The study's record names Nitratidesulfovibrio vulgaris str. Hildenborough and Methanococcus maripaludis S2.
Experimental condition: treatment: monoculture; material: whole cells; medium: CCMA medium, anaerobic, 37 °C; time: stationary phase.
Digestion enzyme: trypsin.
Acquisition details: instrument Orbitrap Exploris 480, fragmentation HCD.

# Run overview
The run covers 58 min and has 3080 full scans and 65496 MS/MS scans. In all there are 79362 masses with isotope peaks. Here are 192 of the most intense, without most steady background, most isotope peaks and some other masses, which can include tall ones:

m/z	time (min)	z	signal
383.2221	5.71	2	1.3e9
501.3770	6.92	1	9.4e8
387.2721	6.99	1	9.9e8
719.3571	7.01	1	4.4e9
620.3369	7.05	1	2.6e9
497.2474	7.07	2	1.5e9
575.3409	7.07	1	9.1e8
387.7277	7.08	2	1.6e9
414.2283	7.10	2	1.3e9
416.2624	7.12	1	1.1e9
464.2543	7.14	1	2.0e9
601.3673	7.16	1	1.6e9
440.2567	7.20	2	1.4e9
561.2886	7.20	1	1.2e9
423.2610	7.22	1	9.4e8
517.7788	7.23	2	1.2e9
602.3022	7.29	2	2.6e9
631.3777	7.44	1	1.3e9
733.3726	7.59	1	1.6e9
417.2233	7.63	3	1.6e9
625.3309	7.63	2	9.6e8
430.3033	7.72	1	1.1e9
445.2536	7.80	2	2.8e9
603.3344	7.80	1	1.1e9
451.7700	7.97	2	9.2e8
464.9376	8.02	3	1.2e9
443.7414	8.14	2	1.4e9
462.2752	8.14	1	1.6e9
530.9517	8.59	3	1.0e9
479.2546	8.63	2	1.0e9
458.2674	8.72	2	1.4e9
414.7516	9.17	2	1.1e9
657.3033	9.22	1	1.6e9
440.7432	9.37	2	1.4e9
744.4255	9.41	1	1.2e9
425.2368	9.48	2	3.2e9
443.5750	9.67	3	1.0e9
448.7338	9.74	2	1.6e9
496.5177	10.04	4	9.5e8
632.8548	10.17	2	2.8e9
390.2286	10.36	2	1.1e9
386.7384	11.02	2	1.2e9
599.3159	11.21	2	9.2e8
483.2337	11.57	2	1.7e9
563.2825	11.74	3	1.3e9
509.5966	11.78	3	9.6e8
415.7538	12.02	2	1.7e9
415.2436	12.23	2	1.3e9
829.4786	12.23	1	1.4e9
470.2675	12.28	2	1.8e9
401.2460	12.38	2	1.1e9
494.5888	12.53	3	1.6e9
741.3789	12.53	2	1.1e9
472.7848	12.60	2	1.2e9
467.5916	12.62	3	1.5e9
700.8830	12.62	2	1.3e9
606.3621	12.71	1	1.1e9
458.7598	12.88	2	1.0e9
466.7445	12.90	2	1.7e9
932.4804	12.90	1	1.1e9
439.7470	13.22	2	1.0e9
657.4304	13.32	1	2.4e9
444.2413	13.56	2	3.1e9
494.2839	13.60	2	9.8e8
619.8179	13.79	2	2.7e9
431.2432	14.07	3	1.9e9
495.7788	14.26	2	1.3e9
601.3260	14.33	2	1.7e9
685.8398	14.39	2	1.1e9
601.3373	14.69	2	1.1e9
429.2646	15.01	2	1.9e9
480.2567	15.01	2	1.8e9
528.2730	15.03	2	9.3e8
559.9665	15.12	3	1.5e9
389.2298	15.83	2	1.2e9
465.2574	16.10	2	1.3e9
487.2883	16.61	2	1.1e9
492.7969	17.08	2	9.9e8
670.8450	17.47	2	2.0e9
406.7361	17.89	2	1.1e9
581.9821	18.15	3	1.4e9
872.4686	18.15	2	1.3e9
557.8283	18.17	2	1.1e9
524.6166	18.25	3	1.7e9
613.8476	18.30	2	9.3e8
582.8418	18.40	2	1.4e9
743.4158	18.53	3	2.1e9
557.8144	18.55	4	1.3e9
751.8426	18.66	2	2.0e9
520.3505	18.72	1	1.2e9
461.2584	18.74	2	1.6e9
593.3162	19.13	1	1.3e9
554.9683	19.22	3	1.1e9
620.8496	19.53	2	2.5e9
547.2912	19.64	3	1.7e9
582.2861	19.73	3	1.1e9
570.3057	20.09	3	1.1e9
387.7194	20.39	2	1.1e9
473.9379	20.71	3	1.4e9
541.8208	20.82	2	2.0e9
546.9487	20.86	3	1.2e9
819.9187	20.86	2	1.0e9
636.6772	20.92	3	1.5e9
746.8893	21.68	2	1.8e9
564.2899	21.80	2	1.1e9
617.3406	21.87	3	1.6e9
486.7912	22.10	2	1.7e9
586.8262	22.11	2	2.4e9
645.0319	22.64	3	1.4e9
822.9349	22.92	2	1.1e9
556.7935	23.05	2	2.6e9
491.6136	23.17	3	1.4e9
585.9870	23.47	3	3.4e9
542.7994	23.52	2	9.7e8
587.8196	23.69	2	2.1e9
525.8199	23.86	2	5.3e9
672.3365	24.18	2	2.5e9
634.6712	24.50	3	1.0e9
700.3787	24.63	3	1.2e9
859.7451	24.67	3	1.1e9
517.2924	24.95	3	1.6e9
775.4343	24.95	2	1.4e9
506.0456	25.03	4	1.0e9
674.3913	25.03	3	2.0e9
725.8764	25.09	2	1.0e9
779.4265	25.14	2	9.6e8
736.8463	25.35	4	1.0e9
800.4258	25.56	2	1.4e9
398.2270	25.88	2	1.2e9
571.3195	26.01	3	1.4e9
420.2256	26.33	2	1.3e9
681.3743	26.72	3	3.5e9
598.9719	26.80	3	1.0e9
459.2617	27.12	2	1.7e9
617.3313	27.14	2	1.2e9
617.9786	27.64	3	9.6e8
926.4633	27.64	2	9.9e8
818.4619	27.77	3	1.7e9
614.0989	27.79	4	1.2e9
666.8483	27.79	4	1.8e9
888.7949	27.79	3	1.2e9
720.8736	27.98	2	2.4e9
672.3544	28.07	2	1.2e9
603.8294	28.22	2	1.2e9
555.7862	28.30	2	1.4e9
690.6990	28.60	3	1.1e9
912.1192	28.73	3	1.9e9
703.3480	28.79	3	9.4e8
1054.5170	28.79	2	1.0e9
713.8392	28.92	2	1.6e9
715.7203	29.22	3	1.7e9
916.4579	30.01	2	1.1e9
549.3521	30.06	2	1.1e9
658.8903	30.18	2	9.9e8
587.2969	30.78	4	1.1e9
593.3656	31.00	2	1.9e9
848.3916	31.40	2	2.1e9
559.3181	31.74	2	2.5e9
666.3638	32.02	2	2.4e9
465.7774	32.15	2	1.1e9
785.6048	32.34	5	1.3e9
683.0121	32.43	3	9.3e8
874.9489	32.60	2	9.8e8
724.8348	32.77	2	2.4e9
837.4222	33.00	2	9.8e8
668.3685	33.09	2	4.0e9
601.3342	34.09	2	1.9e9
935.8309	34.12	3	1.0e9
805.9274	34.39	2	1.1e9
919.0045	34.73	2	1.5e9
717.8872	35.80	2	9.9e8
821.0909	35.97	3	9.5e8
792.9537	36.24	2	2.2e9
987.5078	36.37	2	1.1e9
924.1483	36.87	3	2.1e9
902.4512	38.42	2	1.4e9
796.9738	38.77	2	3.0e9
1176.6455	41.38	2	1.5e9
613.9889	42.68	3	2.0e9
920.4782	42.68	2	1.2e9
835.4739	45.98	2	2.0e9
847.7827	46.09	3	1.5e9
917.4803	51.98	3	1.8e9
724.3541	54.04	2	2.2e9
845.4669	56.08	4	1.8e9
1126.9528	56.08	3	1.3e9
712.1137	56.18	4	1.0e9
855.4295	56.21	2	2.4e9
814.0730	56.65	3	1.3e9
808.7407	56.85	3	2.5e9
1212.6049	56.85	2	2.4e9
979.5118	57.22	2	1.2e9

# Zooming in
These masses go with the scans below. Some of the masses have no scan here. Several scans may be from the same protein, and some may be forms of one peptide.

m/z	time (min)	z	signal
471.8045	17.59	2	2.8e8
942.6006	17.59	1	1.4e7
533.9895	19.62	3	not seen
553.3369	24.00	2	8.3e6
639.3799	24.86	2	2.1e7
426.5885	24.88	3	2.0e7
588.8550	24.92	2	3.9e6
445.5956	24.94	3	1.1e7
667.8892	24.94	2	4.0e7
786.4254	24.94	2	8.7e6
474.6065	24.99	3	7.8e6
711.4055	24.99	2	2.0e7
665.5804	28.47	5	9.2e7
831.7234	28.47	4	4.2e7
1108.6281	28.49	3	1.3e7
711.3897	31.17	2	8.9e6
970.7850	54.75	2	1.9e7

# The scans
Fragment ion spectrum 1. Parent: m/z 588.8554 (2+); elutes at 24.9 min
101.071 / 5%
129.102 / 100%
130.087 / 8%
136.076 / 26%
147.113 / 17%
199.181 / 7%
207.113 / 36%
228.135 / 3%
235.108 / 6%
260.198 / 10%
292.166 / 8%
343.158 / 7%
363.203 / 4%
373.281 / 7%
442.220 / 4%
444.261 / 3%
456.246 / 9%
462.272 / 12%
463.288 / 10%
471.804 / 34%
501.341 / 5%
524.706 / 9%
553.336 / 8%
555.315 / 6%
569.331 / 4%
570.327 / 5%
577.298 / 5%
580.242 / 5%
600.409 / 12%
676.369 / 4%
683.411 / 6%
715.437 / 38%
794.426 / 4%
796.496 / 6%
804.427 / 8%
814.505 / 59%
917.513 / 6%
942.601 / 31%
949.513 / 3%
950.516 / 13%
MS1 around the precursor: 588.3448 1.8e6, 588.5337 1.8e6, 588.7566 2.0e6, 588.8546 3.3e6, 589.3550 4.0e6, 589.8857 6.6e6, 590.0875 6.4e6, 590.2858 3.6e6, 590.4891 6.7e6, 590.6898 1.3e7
Interpretation: AYKVDVQLLK
Chance of being right: 99%
From: S-layer protein (slp, Q6M088)
Peak labels:
101.071 / 5% immonium Q
129.102 / 100% y1-H2O+
130.087 / 8% y1-NH3+
136.076 / 26% immonium Y
147.113 / 17% y1+
199.181 / 7% n/a
207.113 / 36% a2+
228.135 / 3% internal VQ
235.108 / 6% b2+
260.198 / 10% y2+
292.166 / 8% internal YK
343.158 / 7% n/a
363.203 / 4% b3+
373.281 / 7% y3+
442.220 / 4% n/a
444.261 / 3% b4-H2O+
456.246 / 9% internal DVQL
462.272 / 12% b4+
463.288 / 10% y8-NH3++
471.804 / 34% y8++
501.341 / 5% y4+
524.706 / 9% n/a
553.336 / 8% y9++
555.315 / 6% n/a
569.331 / 4% n/a
570.327 / 5% n/a
577.298 / 5% b5+
580.242 / 5% n/a
600.409 / 12% y5+
676.369 / 4% b6+
683.411 / 6% n/a
715.437 / 38% y6+
794.426 / 4% n/a
796.496 / 6% y7-H2O+
804.427 / 8% b7+
814.505 / 59% y7+
917.513 / 6% b8+
942.601 / 31% y8+
949.513 / 3% n/a
950.516 / 13% n/a

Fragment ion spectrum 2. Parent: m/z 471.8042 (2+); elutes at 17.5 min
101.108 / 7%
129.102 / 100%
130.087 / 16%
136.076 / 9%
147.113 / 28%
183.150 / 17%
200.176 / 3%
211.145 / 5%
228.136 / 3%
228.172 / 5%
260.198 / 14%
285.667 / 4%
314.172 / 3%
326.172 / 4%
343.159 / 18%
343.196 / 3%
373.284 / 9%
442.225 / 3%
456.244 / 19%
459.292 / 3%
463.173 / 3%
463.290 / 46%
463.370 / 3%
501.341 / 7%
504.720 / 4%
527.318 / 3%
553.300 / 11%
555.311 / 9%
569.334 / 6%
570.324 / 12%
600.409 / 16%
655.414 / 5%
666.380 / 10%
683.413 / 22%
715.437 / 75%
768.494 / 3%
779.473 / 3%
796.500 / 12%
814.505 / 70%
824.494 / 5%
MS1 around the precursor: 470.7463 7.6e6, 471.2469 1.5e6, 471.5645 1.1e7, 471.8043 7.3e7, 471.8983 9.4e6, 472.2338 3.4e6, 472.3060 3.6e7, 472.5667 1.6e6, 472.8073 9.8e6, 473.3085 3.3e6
Compared with scan 1, the neutral mass is about 234.10 Da lighter. Recurring here: that scan's y1+, y2+, y3+, y4+, y5+, y6+ and y7+. Moved by the same mass: that scan's b4+ to 228.172 (b2+ here), b5+ to 343.196 (b3+ here), b7+ to 570.324 (b5+ here), b8+ to 683.413 (b6+ here).
Interpretation: KVDVQLLK
Chance of being right: 99%
From: S-layer protein (slp, Q6M088)
Peak labels:
101.108 / 7% a1+
129.102 / 100% y1-H2O+
130.087 / 16% y1-NH3+
136.076 / 9% n/a
147.113 / 28% y1+
183.150 / 17% n/a
200.176 / 3% a2+
211.145 / 5% b2-NH3+
228.136 / 3% internal VQ
228.172 / 5% b2+
260.198 / 14% y2+
285.667 / 4% b5++
314.172 / 3% internal VDV
326.172 / 4% b3-NH3+
343.159 / 18% n/a
343.196 / 3% b3+
373.284 / 9% y3+
442.225 / 3% n/a
456.244 / 19% internal DVQL
459.292 / 3% n/a
463.173 / 3% n/a
463.290 / 46% parent-NH3++
463.370 / 3% n/a
501.341 / 7% y4+
504.720 / 4% n/a
527.318 / 3% n/a
553.300 / 11% b5-NH3+
555.311 / 9% n/a
569.334 / 6% n/a
570.324 / 12% b5+
600.409 / 16% y5+
655.414 / 5% a6+
666.380 / 10% b6-NH3+
683.413 / 22% b6+
715.437 / 75% y6+
768.494 / 3% n/a
779.473 / 3% b7-NH3+
796.500 / 12% b7+
814.505 / 70% y7+
824.494 / 5% n/a

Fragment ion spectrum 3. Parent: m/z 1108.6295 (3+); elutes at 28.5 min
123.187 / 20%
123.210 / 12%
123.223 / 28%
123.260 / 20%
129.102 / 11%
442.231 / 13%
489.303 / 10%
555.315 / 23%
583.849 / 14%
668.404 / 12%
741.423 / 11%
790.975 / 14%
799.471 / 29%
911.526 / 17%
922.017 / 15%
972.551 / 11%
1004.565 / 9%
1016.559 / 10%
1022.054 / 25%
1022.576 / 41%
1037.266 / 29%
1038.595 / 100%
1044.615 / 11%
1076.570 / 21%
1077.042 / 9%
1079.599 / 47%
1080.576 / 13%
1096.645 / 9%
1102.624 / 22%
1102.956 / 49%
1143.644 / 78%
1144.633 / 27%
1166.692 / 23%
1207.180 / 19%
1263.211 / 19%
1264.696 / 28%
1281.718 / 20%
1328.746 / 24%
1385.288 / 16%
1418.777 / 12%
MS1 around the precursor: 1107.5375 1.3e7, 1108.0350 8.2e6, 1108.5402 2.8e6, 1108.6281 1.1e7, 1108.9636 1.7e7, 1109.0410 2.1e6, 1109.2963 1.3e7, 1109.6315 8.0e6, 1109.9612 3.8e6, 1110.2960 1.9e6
Interpretation: VDVQLLKDGKVVASKFDTVDKPAAPAAATQLK
Chance of being right: 90%
From: S-layer protein (slp, Q6M088)
Peak labels:
123.187 / 20% n/a
123.210 / 12% n/a
123.223 / 28% n/a
123.260 / 20% n/a
129.102 / 11% y1-H2O+
442.231 / 13% b4+
489.303 / 10% y4+
555.315 / 23% b5+
583.849 / 14% y12++
668.404 / 12% b6+
741.423 / 11% y15++
790.975 / 14% b15++
799.471 / 29% y8+
911.526 / 17% b8+
922.017 / 15% b17++
972.551 / 11% b18++
1004.565 / 9% n/a
1016.559 / 10% n/a
1022.054 / 25% n/a
1022.576 / 41% n/a
1037.266 / 29% y30+++
1038.595 / 100% y11+
1044.615 / 11% n/a
1076.570 / 21% n/a
1077.042 / 9% n/a
1079.599 / 47% b20++
1080.576 / 13% n/a
1096.645 / 9% b10+
1102.624 / 22% parent-H2O+++
1102.956 / 49% parent-NH3+++
1143.644 / 78% b21++
1144.633 / 27% n/a
1166.692 / 23% y12+
1207.180 / 19% y24++
1263.211 / 19% b24++
1264.696 / 28% y25++
1281.718 / 20% y13+
1328.746 / 24% y26++
1385.288 / 16% y27++
1418.777 / 12% n/a

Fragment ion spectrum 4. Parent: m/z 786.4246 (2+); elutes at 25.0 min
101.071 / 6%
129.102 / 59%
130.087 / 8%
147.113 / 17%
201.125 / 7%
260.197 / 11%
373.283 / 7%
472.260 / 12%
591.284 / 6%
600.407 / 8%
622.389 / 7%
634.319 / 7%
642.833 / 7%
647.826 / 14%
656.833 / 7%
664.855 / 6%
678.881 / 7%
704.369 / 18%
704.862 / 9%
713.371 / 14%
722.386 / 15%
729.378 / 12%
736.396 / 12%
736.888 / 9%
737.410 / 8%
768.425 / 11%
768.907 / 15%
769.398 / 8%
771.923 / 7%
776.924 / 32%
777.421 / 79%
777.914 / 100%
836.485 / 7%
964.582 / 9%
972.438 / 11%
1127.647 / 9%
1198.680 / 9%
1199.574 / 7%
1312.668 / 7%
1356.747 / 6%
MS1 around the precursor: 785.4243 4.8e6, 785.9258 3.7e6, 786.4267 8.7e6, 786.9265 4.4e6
Relative to scan 1, this peptide measures about 395.14 Da heavier. The two peak together, so the shorter may have broken off the longer in the ion source. The peaks in common include that scan's y1+, y2+, y3+ and y5+. Moved by the same mass: scan 1's b5+ to 972.438 (b9+ here), b7+ to 1199.574 (b11+ here), b8+ to 1312.668 (b12+ here).
Interpretation: QSGTAYKVDVQLLK + a sodium ion in place of a proton (+21.982 Da) (site open)
Chance of being right: 90%
From: S-layer protein (slp, Q6M088)
Peak labels:
101.071 / 6% a1+
129.102 / 59% y1-H2O+
130.087 / 8% y1-NH3+
147.113 / 17% y1+
201.125 / 7% n/a
260.197 / 11% y2+
373.283 / 7% y3+
472.260 / 12% n/a
591.284 / 6% b11-H2O++
600.407 / 8% y5+
622.389 / 7% n/a
634.319 / 7% n/a
642.833 / 7% n/a
647.826 / 14% b12-H2O++
656.833 / 7% b12++
664.855 / 6% n/a
678.881 / 7% y12++
704.369 / 18% b13-H2O++
704.862 / 9% b13-NH3++
713.371 / 14% b13++
722.386 / 15% y13++
729.378 / 12% n/a
736.396 / 12% n/a
736.888 / 9% n/a
737.410 / 8% y6+
768.425 / 11% n/a
768.907 / 15% n/a
769.398 / 8% n/a
771.923 / 7% n/a
776.924 / 32% n/a
777.421 / 79% parent-H2O++
777.914 / 100% parent-NH3++
836.485 / 7% y7+
964.582 / 9% y8+
972.438 / 11% b9+
1127.647 / 9% y9+
1198.680 / 9% y10+
1199.574 / 7% b11+
1312.668 / 7% b12+
1356.747 / 6% y12+

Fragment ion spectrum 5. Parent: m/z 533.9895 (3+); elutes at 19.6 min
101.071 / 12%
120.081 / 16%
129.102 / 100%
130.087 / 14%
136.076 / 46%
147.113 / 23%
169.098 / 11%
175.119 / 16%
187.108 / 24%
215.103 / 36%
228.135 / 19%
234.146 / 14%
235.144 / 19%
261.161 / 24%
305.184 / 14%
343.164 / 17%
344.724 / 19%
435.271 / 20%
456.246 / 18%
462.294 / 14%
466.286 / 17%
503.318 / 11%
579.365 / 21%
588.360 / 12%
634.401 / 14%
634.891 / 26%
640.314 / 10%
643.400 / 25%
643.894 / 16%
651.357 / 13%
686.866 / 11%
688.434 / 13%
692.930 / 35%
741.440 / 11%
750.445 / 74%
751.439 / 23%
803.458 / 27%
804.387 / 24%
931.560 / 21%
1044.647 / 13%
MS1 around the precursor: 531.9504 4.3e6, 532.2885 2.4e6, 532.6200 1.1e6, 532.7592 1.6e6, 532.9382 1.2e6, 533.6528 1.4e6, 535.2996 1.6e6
Interpretation: VDVQLLKDGKVVASK via the M+1 peak
Chance of being right: 99%
From: S-layer protein (slp, Q6M088)
Peak labels:
101.071 / 12% immonium Q
120.081 / 16% n/a
129.102 / 100% y1-H2O+
130.087 / 14% y1-NH3+
136.076 / 46% n/a
147.113 / 23% y1+
169.098 / 11% n/a
175.119 / 16% n/a
187.108 / 24% a2+
215.103 / 36% b2+
228.135 / 19% internal VQ
234.146 / 14% y2+
235.144 / 19% n/a
261.161 / 24% n/a
305.184 / 14% y3+
343.164 / 17% internal DVQ
344.724 / 19% y7++
435.271 / 20% n/a
456.246 / 18% internal DVQL
462.294 / 14% y13+++
466.286 / 17% y9++
503.318 / 11% y5+
579.365 / 21% y11++
588.360 / 12% n/a
634.401 / 14% y12-H2O++
634.891 / 26% y12-NH3++
640.314 / 10% n/a
643.400 / 25% y12++
643.894 / 16% n/a
651.357 / 13% n/a
686.866 / 11% n/a
688.434 / 13% y7+
692.930 / 35% y13++
741.440 / 11% y14-H2O++
750.445 / 74% y14++
751.439 / 23% n/a
803.458 / 27% y8+
804.387 / 24% n/a
931.560 / 21% y9+
1044.647 / 13% y10+

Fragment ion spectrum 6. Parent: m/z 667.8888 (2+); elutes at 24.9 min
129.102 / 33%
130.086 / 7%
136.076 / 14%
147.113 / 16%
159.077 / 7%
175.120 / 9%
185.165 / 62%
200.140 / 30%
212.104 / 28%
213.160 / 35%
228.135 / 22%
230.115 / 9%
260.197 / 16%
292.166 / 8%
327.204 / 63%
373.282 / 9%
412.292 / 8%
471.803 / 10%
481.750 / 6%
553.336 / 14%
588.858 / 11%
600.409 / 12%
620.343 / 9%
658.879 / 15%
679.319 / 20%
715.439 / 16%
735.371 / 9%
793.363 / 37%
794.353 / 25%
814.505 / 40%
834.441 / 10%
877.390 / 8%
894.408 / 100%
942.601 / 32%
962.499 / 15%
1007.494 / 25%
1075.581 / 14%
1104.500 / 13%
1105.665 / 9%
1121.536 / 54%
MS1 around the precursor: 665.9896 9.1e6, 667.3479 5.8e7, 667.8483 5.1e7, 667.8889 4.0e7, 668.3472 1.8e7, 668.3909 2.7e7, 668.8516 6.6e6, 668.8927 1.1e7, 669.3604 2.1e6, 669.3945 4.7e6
Relative to scan 1, this peptide measures about 158.07 Da heavier. The two peak together, so the shorter may have broken off the longer in the ion source. Recurring here: that scan's y2+, y3+, y5+, y6+, y7+, y8+, y8++ and y9++. Shifted by that mass: that scan's b4+ to 620.343 (b6+ here), b5+ to 735.371 (b7+ here), b6+ to 834.441 (b8+ here), b7+ to 962.499 (b9+ here), b8+ to 1075.581 (b10+ here).
Interpretation: GTAYKVDVQLLK
Chance of being right: 99%
From: S-layer protein (slp, Q6M088)
Peak labels:
129.102 / 33% y1-H2O+
130.086 / 7% y1-NH3+
136.076 / 14% immonium Y
147.113 / 16% y1+
159.077 / 7% b2+
175.120 / 9% n/a
185.165 / 62% n/a
200.140 / 30% n/a
212.104 / 28% b3-H2O+
213.160 / 35% n/a
228.135 / 22% n/a
230.115 / 9% b3+
260.197 / 16% y2+
292.166 / 8% n/a
327.204 / 63% n/a
373.282 / 9% y3+
412.292 / 8% n/a
471.803 / 10% y8++
481.750 / 6% b9++
553.336 / 14% y9++
588.858 / 11% y10++
600.409 / 12% y5+
620.343 / 9% b6+
658.879 / 15% parent-H2O++
679.319 / 20% n/a
715.439 / 16% y6+
735.371 / 9% b7+
793.363 / 37% n/a
794.353 / 25% n/a
814.505 / 40% y7+
834.441 / 10% b8+
877.390 / 8% n/a
894.408 / 100% n/a
942.601 / 32% y8+
962.499 / 15% b9+
1007.494 / 25% n/a
1075.581 / 14% b10+
1104.500 / 13% n/a
1105.665 / 9% y9+
1121.536 / 54% n/a

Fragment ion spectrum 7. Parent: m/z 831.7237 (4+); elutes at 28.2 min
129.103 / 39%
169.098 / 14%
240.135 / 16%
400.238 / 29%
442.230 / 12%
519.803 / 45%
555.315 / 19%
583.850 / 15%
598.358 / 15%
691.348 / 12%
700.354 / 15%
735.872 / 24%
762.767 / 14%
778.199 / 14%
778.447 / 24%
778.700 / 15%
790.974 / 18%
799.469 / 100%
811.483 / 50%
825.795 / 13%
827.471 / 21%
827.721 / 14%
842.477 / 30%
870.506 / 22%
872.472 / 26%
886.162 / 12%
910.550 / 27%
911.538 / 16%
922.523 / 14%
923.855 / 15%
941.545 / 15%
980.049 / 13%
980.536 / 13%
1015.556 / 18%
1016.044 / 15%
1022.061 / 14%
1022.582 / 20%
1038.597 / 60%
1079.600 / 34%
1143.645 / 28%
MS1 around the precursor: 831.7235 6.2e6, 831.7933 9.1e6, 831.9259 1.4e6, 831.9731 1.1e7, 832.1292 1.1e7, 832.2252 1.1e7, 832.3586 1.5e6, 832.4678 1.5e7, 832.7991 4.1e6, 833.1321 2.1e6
Same neutral mass as scan 3, at another charge and at about the same time. The peaks in common include that scan's b4+, b5+, b15++, b20++, b21++, y8+, y11+ and y12++.
Interpretation: VDVQLLKDGKVVASKFDTVDKPAAPAAATQLK
Chance of being right: 90%
From: S-layer protein (slp, Q6M088)
Peak labels:
129.103 / 39% y1-H2O+
169.098 / 14% internal PA
240.135 / 16% internal PAA
400.238 / 29% y8++
442.230 / 12% b4+
519.803 / 45% y11++
555.315 / 19% b5+
583.850 / 15% y12++
598.358 / 15% b11++
691.348 / 12% n/a
700.354 / 15% n/a
735.872 / 24% n/a
762.767 / 14% b21+++
778.199 / 14% y30++++
778.447 / 24% y30++++ isotope
778.700 / 15% y30++++ 2nd isotope
790.974 / 18% b15++
799.469 / 100% y8+
811.483 / 50% n/a
825.795 / 13% n/a
827.471 / 21% parent-NH3++++
827.721 / 14% parent-NH3++++ isotope
842.477 / 30% b24+++
870.506 / 22% y9+
872.472 / 26% y17++
886.162 / 12% y26+++
910.550 / 27% n/a
911.538 / 16% n/a
922.523 / 14% n/a
923.855 / 15% y27+++
941.545 / 15% y10+
980.049 / 13% n/a
980.536 / 13% n/a
1015.556 / 18% y20++
1016.044 / 15% n/a
1022.061 / 14% n/a
1022.582 / 20% n/a
1038.597 / 60% y11+
1079.600 / 34% b20++
1143.645 / 28% b21++

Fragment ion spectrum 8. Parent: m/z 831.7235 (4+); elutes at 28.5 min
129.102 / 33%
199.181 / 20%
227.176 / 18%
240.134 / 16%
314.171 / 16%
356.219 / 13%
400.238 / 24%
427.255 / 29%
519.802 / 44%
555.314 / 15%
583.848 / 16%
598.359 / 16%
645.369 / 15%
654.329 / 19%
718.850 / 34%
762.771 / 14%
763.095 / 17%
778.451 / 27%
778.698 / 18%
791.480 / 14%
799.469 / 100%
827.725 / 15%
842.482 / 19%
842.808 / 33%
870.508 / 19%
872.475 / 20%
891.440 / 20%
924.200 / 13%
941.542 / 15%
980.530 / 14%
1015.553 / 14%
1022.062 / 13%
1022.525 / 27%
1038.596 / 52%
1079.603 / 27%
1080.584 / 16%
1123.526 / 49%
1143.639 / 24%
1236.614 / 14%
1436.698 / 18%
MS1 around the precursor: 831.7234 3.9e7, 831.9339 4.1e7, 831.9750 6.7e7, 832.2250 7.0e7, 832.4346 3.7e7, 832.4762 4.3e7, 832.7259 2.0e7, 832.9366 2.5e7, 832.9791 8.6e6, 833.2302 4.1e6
The same precursor as scan 7 and at about the same time. Recurring here: scan 7's y8++, y9+, y10+, y11+, y11++, y12++, y17++ and y20++.
Interpretation: VDVQLLKDGKVVASKFDTVDKPAAPAAATQLK
Chance of being right: 90%
From: S-layer protein (slp, Q6M088)
Peak labels:
129.102 / 33% y1-H2O+
199.181 / 20% n/a
227.176 / 18% n/a
240.134 / 16% internal PAA
314.171 / 16% b3+
356.219 / 13% n/a
400.238 / 24% y8++
427.255 / 29% n/a
519.802 / 44% y11++
555.314 / 15% b5+
583.848 / 16% y12++
598.359 / 16% b11++
645.369 / 15% n/a
654.329 / 19% n/a
718.850 / 34% n/a
762.771 / 14% b21+++
763.095 / 17% n/a
778.451 / 27% n/a
778.698 / 18% n/a
791.480 / 14% n/a
799.469 / 100% y8+
827.725 / 15% n/a
842.482 / 19% b24+++
842.808 / 33% n/a
870.508 / 19% y9+
872.475 / 20% y17++
891.440 / 20% n/a
924.200 / 13% n/a
941.542 / 15% y10+
980.530 / 14% n/a
1015.553 / 14% y20++
1022.062 / 13% n/a
1022.525 / 27% n/a
1038.596 / 52% y11+
1079.603 / 27% b20++
1080.584 / 16% n/a
1123.526 / 49% n/a
1143.639 / 24% b21++
1236.614 / 14% n/a
1436.698 / 18% n/a
Probable co-eluting peptide: IIEALTMMDKENVR, charge 2, m/z 831.94; its peaks: b2+ 227.176, b3+ 356.219, b4+ 427.255, y5+ 645.369, y7+ 891.440, y9+ 1123.526, y10+ 1236.614, y12+ 1436.698

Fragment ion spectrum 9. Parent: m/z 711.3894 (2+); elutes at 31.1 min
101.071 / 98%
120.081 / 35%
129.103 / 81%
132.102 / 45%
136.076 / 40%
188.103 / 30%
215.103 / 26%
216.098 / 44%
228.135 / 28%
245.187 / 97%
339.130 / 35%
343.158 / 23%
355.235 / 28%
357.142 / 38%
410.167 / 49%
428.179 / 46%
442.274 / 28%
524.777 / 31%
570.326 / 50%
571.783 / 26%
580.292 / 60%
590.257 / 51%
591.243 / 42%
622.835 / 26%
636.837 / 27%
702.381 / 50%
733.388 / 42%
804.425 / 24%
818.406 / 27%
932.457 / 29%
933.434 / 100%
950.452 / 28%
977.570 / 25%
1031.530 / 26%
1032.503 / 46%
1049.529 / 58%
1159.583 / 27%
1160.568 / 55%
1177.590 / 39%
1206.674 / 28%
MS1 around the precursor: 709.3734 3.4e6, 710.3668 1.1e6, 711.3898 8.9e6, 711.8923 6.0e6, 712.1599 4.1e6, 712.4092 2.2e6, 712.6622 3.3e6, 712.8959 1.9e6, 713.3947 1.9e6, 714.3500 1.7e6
Interpretation: QSGTAYKVDVQLL
Chance of being right: 99%
From: S-layer protein (slp, Q6M088)
Peak labels:
101.071 / 98% a1+
120.081 / 35% n/a
129.103 / 81% n/a
132.102 / 45% y1+
136.076 / 40% immonium Y
188.103 / 30% a2+
215.103 / 26% internal VD
216.098 / 44% b2+
228.135 / 28% internal VQ
245.187 / 97% y2+
339.130 / 35% n/a
343.158 / 23% n/a
355.235 / 28% y3-H2O+
357.142 / 38% b4-NH3+
410.167 / 49% n/a
428.179 / 46% b5-NH3+
442.274 / 28% n/a
524.777 / 31% n/a
570.326 / 50% n/a
571.783 / 26% n/a
580.292 / 60% b11-H2O++
590.257 / 51% b6-H2O+
591.243 / 42% b6-NH3+
622.835 / 26% n/a
636.837 / 27% b12-H2O++
702.381 / 50% parent-H2O++
733.388 / 42% n/a
804.425 / 24% n/a
818.406 / 27% b8-NH3+
932.457 / 29% b9-H2O+
933.434 / 100% b9-NH3+
950.452 / 28% b9+
977.570 / 25% y8+
1031.530 / 26% n/a
1032.503 / 46% b10-NH3+
1049.529 / 58% b10+
1159.583 / 27% b11-H2O+
1160.568 / 55% b11-NH3+
1177.590 / 39% b11+
1206.674 / 28% y11+

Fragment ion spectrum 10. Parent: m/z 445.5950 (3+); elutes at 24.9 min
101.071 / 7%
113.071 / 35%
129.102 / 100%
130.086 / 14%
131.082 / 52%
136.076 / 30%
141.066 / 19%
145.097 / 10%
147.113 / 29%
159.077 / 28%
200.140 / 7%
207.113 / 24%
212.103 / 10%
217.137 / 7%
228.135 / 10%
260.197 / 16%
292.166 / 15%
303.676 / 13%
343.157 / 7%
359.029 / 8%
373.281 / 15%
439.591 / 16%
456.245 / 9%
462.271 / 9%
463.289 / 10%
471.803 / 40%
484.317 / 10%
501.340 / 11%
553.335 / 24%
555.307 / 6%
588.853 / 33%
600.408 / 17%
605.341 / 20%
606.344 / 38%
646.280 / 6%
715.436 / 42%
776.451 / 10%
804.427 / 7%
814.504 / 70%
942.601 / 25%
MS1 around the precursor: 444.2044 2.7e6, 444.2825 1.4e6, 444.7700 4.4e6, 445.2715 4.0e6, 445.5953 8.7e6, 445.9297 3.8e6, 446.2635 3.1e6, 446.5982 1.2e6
Same neutral mass as scan 6, in a different charge state and at about the same time. Recurring here: scan 6's y3+, y5+, y6+, y7+, y8+, y8++, y9++ and y10++.
Interpretation: GTAYKVDVQLLK
Chance of being right: 99%
From: S-layer protein (slp, Q6M088)
Peak labels:
101.071 / 7% immonium Q
113.071 / 35% n/a
129.102 / 100% y1-H2O+
130.086 / 14% y1-NH3+
131.082 / 52% a2+
136.076 / 30% immonium Y
141.066 / 19% b2-H2O+
145.097 / 10% n/a
147.113 / 29% y1+
159.077 / 28% b2+
200.140 / 7% internal VQ-CO
207.113 / 24% n/a
212.103 / 10% b3-H2O+
217.137 / 7% n/a
228.135 / 10% internal VQ
260.197 / 16% y2+
292.166 / 15% internal YK
303.676 / 13% n/a
343.157 / 7% n/a
359.029 / 8% n/a
373.281 / 15% y3+
439.591 / 16% parent-H2O+++
456.245 / 9% internal DVQL
462.271 / 9% internal AYKV
463.289 / 10% y8-NH3++
471.803 / 40% y8++
484.317 / 10% y4-NH3+
501.340 / 11% y4+
553.335 / 24% y9++
555.307 / 6% n/a
588.853 / 33% y10++
600.408 / 17% y5+
605.341 / 20% n/a
606.344 / 38% n/a
646.280 / 6% n/a
715.436 / 42% y6+
776.451 / 10% n/a
804.427 / 7% n/a
814.504 / 70% y7+
942.601 / 25% y8+

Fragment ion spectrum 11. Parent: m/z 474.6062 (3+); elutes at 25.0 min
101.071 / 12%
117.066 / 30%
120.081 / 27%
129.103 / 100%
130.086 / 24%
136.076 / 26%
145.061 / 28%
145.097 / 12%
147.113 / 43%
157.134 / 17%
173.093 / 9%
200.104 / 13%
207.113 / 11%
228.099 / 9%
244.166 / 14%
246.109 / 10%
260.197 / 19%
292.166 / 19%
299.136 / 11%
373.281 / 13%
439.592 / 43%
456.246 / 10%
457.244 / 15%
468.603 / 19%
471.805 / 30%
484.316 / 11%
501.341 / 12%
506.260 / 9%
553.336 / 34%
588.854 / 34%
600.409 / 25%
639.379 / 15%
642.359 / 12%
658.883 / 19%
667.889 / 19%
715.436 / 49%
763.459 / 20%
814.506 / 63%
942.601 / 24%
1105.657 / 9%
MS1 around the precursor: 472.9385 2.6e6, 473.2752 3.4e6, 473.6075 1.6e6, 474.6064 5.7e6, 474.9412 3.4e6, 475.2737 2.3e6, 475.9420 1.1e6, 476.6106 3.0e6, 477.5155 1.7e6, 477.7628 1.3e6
Relative to scan 10, the neutral mass is about 87.03 Da heavier. Shared peaks include that scan's y4+, y5+, y6+, y7+, y8+, y8++, y9++ and y10++. Moved by the same mass: that scan's b2+ to 246.109 (b3+ here).
Interpretation: SGTAYKVDVQLLK
Chance of being right: 99%
From: S-layer protein (slp, Q6M088)
Peak labels:
101.071 / 12% immonium Q
117.066 / 30% a2+
120.081 / 27% n/a
129.103 / 100% y1-H2O+
130.086 / 24% y1-NH3+
136.076 / 26% immonium Y
145.061 / 28% b2+
145.097 / 12% internal TA-CO
147.113 / 43% y1+
157.134 / 17% n/a
173.093 / 9% internal TA
200.104 / 13% n/a
207.113 / 11% n/a
228.099 / 9% b3-H2O+
244.166 / 14% n/a
246.109 / 10% b3+
260.197 / 19% y2+
292.166 / 19% internal YK
299.136 / 11% b4-H2O+
373.281 / 13% y3+
439.592 / 43% n/a
456.246 / 10% internal DVQL
457.244 / 15% n/a
468.603 / 19% parent-H2O+++
471.805 / 30% y8++
484.316 / 11% y4-NH3+
501.341 / 12% y4+
506.260 / 9% internal YKVD
553.336 / 34% y9++
588.854 / 34% y10++
600.409 / 25% y5+
639.379 / 15% y11++
642.359 / 12% n/a
658.883 / 19% y12-H2O++
667.889 / 19% y12++
715.436 / 49% y6+
763.459 / 20% n/a
814.506 / 63% y7+
942.601 / 24% y8+
1105.657 / 9% y9+

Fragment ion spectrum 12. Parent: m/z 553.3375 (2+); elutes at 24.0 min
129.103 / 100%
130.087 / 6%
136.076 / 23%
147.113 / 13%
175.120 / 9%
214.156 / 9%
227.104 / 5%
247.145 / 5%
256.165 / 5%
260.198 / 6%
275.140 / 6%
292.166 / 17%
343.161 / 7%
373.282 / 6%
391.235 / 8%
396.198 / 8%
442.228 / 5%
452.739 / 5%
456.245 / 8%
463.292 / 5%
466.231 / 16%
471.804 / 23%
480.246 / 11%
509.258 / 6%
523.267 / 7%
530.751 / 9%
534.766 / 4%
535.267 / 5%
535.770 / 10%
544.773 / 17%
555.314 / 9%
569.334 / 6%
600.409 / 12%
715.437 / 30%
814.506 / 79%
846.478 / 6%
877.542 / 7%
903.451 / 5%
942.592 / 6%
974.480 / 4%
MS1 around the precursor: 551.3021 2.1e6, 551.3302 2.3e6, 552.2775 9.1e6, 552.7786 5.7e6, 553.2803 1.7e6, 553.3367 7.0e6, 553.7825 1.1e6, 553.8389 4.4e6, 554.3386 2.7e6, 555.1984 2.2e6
Compared with scan 1, this peptide measures about 71.04 Da lighter. Recurring here: scan 1's y1+, y2+, y3+, y5+, y6+, y7+ and y8++. Moved by the same mass: scan 1's b3+ to 292.166 (b2+ here), b4+ to 391.235 (b3+ here), b8+ to 846.478 (b7+ here).
Interpretation: YKVDVQLLK
Chance of being right: 99%
From: S-layer protein (slp, Q6M088)
Peak labels:
129.103 / 100% y1-H2O+
130.087 / 6% y1-NH3+
136.076 / 23% immonium Y
147.113 / 13% y1+
175.120 / 9% n/a
214.156 / 9% n/a
227.104 / 5% n/a
247.145 / 5% n/a
256.165 / 5% n/a
260.198 / 6% y2+
275.140 / 6% b2-NH3+
292.166 / 17% b2+
343.161 / 7% internal DVQ
373.282 / 6% y3+
391.235 / 8% b3+
396.198 / 8% n/a
442.228 / 5% internal VDVQ
452.739 / 5% n/a
456.245 / 8% internal DVQL
463.292 / 5% y8-NH3++
466.231 / 16% n/a
471.804 / 23% y8++
480.246 / 11% n/a
509.258 / 6% n/a
523.267 / 7% n/a
530.751 / 9% n/a
534.766 / 4% n/a
535.267 / 5% n/a
535.770 / 10% n/a
544.773 / 17% n/a
555.314 / 9% n/a
569.334 / 6% n/a
600.409 / 12% y5+
715.437 / 30% y6+
814.506 / 79% y7+
846.478 / 6% b7+
877.542 / 7% n/a
903.451 / 5% n/a
942.592 / 6% n/a
974.480 / 4% n/a

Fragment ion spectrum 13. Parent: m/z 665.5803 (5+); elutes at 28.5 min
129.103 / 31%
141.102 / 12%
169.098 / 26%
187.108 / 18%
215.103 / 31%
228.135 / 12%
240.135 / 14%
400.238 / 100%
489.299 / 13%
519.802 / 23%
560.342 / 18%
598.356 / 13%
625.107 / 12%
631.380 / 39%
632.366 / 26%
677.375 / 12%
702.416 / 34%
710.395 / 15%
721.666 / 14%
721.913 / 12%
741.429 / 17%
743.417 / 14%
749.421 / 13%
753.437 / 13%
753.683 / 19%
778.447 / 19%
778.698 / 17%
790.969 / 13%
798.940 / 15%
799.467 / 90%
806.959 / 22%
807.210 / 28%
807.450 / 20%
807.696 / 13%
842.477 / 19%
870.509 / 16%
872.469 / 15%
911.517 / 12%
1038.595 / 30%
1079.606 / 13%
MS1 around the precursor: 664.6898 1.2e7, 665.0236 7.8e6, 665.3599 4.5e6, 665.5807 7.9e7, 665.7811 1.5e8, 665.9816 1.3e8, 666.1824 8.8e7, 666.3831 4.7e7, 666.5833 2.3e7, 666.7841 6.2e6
Same neutral mass as scan 8, at another charge and at about the same time. Recurring here: that scan's b20++, b24+++, y8+, y8++, y9+, y11+, y11++ and y17++.
Interpretation: VDVQLLKDGKVVASKFDTVDKPAAPAAATQLK
Chance of being right: 99%
From: S-layer protein (slp, Q6M088)
Peak labels:
129.103 / 31% y1-H2O+
141.102 / 12% internal PA-CO
169.098 / 26% internal PA
187.108 / 18% a2+
215.103 / 31% b2+
228.135 / 12% internal VQ
240.135 / 14% internal PAA
400.238 / 100% y8++
489.299 / 13% y4+
519.802 / 23% y11++
560.342 / 18% y5+
598.356 / 13% b11++
625.107 / 12% n/a
631.380 / 39% y6+
632.366 / 26% y13-H2O++
677.375 / 12% y20+++
702.416 / 34% y7+
710.395 / 15% y21+++
721.666 / 14% n/a
721.913 / 12% n/a
741.429 / 17% y15++
743.417 / 14% y22+++
749.421 / 13% n/a
753.437 / 13% n/a
753.683 / 19% n/a
778.447 / 19% n/a
778.698 / 17% n/a
790.969 / 13% b15++
798.940 / 15% y16++
799.467 / 90% y8+
806.959 / 22% n/a
807.210 / 28% n/a
807.450 / 20% n/a
807.696 / 13% n/a
842.477 / 19% b24+++
870.509 / 16% y9+
872.469 / 15% y17++
911.517 / 12% b8+
1038.595 / 30% y11+
1079.606 / 13% b20++

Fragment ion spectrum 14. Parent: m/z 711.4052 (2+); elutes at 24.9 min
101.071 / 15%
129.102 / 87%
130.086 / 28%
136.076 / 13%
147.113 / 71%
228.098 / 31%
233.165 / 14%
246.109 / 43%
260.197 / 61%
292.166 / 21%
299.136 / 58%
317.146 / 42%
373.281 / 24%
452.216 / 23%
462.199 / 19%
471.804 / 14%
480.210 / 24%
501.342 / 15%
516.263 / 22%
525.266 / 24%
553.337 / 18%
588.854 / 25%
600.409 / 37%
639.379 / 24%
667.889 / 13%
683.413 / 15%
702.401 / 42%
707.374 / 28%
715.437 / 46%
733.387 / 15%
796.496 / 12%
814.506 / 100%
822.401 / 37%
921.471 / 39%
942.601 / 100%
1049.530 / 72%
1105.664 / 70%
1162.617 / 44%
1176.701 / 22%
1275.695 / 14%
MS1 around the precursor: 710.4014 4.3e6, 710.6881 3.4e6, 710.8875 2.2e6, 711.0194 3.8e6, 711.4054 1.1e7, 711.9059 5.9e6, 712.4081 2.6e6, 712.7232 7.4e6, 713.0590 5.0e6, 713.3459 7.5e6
Same neutral mass as scan 11, at another charge and at about the same time. Shared peaks include scan 11's y7+, y8+, y8++, y9+, y9++, y10++, y11++ and y12++.
Interpretation: SGTAYKVDVQLLK
Chance of being right: 99%
From: S-layer protein (slp, Q6M088)
Peak labels:
101.071 / 15% immonium Q
129.102 / 87% y1-H2O+
130.086 / 28% y1-NH3+
136.076 / 13% immonium Y
147.113 / 71% y1+
228.098 / 31% b3-H2O+
233.165 / 14% n/a
246.109 / 43% b3+
260.197 / 61% y2+
292.166 / 21% internal YK
299.136 / 58% b4-H2O+
317.146 / 42% b4+
373.281 / 24% y3+
452.216 / 23% a5+
462.199 / 19% b5-H2O+
471.804 / 14% y8++
480.210 / 24% b5+
501.342 / 15% y4+
516.263 / 22% b10-H2O++
525.266 / 24% b10++
553.337 / 18% y9++
588.854 / 25% y10++
600.409 / 37% y5+
639.379 / 24% y11++
667.889 / 13% y12++
683.413 / 15% n/a
702.401 / 42% parent-H2O++
707.374 / 28% b7+
715.437 / 46% y6+
733.387 / 15% n/a
796.496 / 12% y7-H2O+
814.506 / 100% y7+
822.401 / 37% b8+
921.471 / 39% b9+
942.601 / 100% y8+
1049.530 / 72% b10+
1105.664 / 70% y9+
1162.617 / 44% b11+
1176.701 / 22% y10+
1275.695 / 14% b12+

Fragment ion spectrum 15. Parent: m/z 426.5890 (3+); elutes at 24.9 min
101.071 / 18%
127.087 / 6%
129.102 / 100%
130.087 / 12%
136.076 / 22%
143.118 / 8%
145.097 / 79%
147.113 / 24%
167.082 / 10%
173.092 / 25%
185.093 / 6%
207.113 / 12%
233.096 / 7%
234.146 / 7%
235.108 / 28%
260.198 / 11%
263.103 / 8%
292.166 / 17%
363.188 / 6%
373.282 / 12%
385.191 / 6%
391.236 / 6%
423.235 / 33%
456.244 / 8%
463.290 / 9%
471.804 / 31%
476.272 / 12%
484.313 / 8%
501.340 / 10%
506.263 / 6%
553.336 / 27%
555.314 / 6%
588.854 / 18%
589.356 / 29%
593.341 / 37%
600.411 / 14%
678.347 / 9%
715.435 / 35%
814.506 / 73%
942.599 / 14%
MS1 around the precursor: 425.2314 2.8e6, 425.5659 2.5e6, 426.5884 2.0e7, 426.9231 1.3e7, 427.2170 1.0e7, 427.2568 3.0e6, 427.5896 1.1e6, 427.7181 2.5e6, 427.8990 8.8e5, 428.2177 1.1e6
Relative to scan 6, this peptide measures about 57.02 Da lighter. Recurring here: scan 6's y3+, y5+, y6+, y7+, y8+, y8++, y9++ and y10++. Moved by the same mass: that scan's b3+ to 173.092 (b2+ here), b7+ to 678.347 (b6+ here).
Interpretation: TAYKVDVQLLK
Chance of being right: 99%
From: S-layer protein (slp, Q6M088)
Peak labels:
101.071 / 18% immonium Q
127.087 / 6% n/a
129.102 / 100% y1-H2O+
130.087 / 12% y1-NH3+
136.076 / 22% immonium Y
143.118 / 8% n/a
145.097 / 79% a2+
147.113 / 24% y1+
167.082 / 10% n/a
173.092 / 25% b2+
185.093 / 6% n/a
207.113 / 12% internal AY-CO
233.096 / 7% n/a
234.146 / 7% n/a
235.108 / 28% internal AY
260.198 / 11% y2+
263.103 / 8% n/a
292.166 / 17% internal YK
363.188 / 6% n/a
373.282 / 12% y3+
385.191 / 6% n/a
391.236 / 6% internal YKV
423.235 / 33% n/a
456.244 / 8% internal DVQL
463.290 / 9% y8-NH3++
471.804 / 31% y8++
476.272 / 12% n/a
484.313 / 8% y4-NH3+
501.340 / 10% y4+
506.263 / 6% internal YKVD
553.336 / 27% y9++
555.314 / 6% n/a
588.854 / 18% y10++
589.356 / 29% n/a
593.341 / 37% n/a
600.411 / 14% y5+
678.347 / 9% b6+
715.435 / 35% y6+
814.506 / 73% y7+
942.599 / 14% y8+

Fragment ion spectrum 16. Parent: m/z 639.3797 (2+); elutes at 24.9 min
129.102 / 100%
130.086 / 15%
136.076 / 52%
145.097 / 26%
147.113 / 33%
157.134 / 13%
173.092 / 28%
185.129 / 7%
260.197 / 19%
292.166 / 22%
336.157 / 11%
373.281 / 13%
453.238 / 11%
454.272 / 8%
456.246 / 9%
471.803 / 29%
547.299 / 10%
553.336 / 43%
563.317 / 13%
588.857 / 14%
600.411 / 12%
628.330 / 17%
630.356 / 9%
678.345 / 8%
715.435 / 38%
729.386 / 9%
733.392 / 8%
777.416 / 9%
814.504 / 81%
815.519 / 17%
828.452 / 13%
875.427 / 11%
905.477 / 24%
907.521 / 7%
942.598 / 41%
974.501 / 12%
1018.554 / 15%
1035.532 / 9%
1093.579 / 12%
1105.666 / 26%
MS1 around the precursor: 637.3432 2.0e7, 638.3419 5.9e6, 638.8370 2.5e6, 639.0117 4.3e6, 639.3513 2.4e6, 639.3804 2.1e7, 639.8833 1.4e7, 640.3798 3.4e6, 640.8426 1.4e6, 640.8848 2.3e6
Same neutral mass as scan 15, in a different charge state and at about the same time. The peaks in common include that scan's y3+, y5+, y6+, y7+, y8+, y8++, y9++ and y10++.
Interpretation: TAYKVDVQLLK
Chance of being right: 99%
From: S-layer protein (slp, Q6M088)
Peak labels:
129.102 / 100% y1-H2O+
130.086 / 15% y1-NH3+
136.076 / 52% immonium Y
145.097 / 26% a2+
147.113 / 33% y1+
157.134 / 13% n/a
173.092 / 28% b2+
185.129 / 7% n/a
260.197 / 19% y2+
292.166 / 22% internal YK
336.157 / 11% b3+
373.281 / 13% y3+
453.238 / 11% b8++
454.272 / 8% n/a
456.246 / 9% internal DVQL
471.803 / 29% y8++
547.299 / 10% n/a
553.336 / 43% y9++
563.317 / 13% b5+
588.857 / 14% y10++
600.411 / 12% y5+
628.330 / 17% n/a
630.356 / 9% n/a
678.345 / 8% b6+
715.435 / 38% y6+
729.386 / 9% n/a
733.392 / 8% n/a
777.416 / 9% b7+
814.504 / 81% y7+
815.519 / 17% n/a
828.452 / 13% n/a
875.427 / 11% n/a
905.477 / 24% b8+
907.521 / 7% n/a
942.598 / 41% y8+
974.501 / 12% n/a
1018.554 / 15% b9+
1035.532 / 9% n/a
1093.579 / 12% n/a
1105.666 / 26% y9+

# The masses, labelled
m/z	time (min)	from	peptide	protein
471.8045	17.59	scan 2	KVDVQLLK	slp
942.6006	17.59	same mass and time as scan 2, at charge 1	KVDVQLLK	slp
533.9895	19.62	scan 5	VDVQLLKDGKVVASK via the M+1 peak	slp
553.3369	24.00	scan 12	YKVDVQLLK	slp
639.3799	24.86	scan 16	TAYKVDVQLLK	slp
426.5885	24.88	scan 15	TAYKVDVQLLK	slp
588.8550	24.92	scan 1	AYKVDVQLLK	slp
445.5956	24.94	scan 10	GTAYKVDVQLLK	slp
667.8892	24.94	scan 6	GTAYKVDVQLLK	slp
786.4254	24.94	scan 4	QSGTAYKVDVQLLK + a sodium ion in place of a proton (+21.982 Da) (site open)	slp
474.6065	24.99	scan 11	SGTAYKVDVQLLK	slp
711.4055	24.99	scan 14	SGTAYKVDVQLLK	slp
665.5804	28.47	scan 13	VDVQLLKDGKVVASKFDTVDKPAAPAAATQLK	slp
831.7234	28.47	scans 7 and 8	VDVQLLKDGKVVASKFDTVDKPAAPAAATQLK	slp
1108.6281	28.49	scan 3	VDVQLLKDGKVVASKFDTVDKPAAPAAATQLK	slp
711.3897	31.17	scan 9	QSGTAYKVDVQLL	slp
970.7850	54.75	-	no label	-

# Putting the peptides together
- Scans 1, 2, 3, 4, 5, 6, 7, 8, 9, 10, 11, 12, 13, 14, 15 and 16: 10 peptides of S-layer protein (slp, Q6M088). These scans cover residues 303-341 of its 575 residues.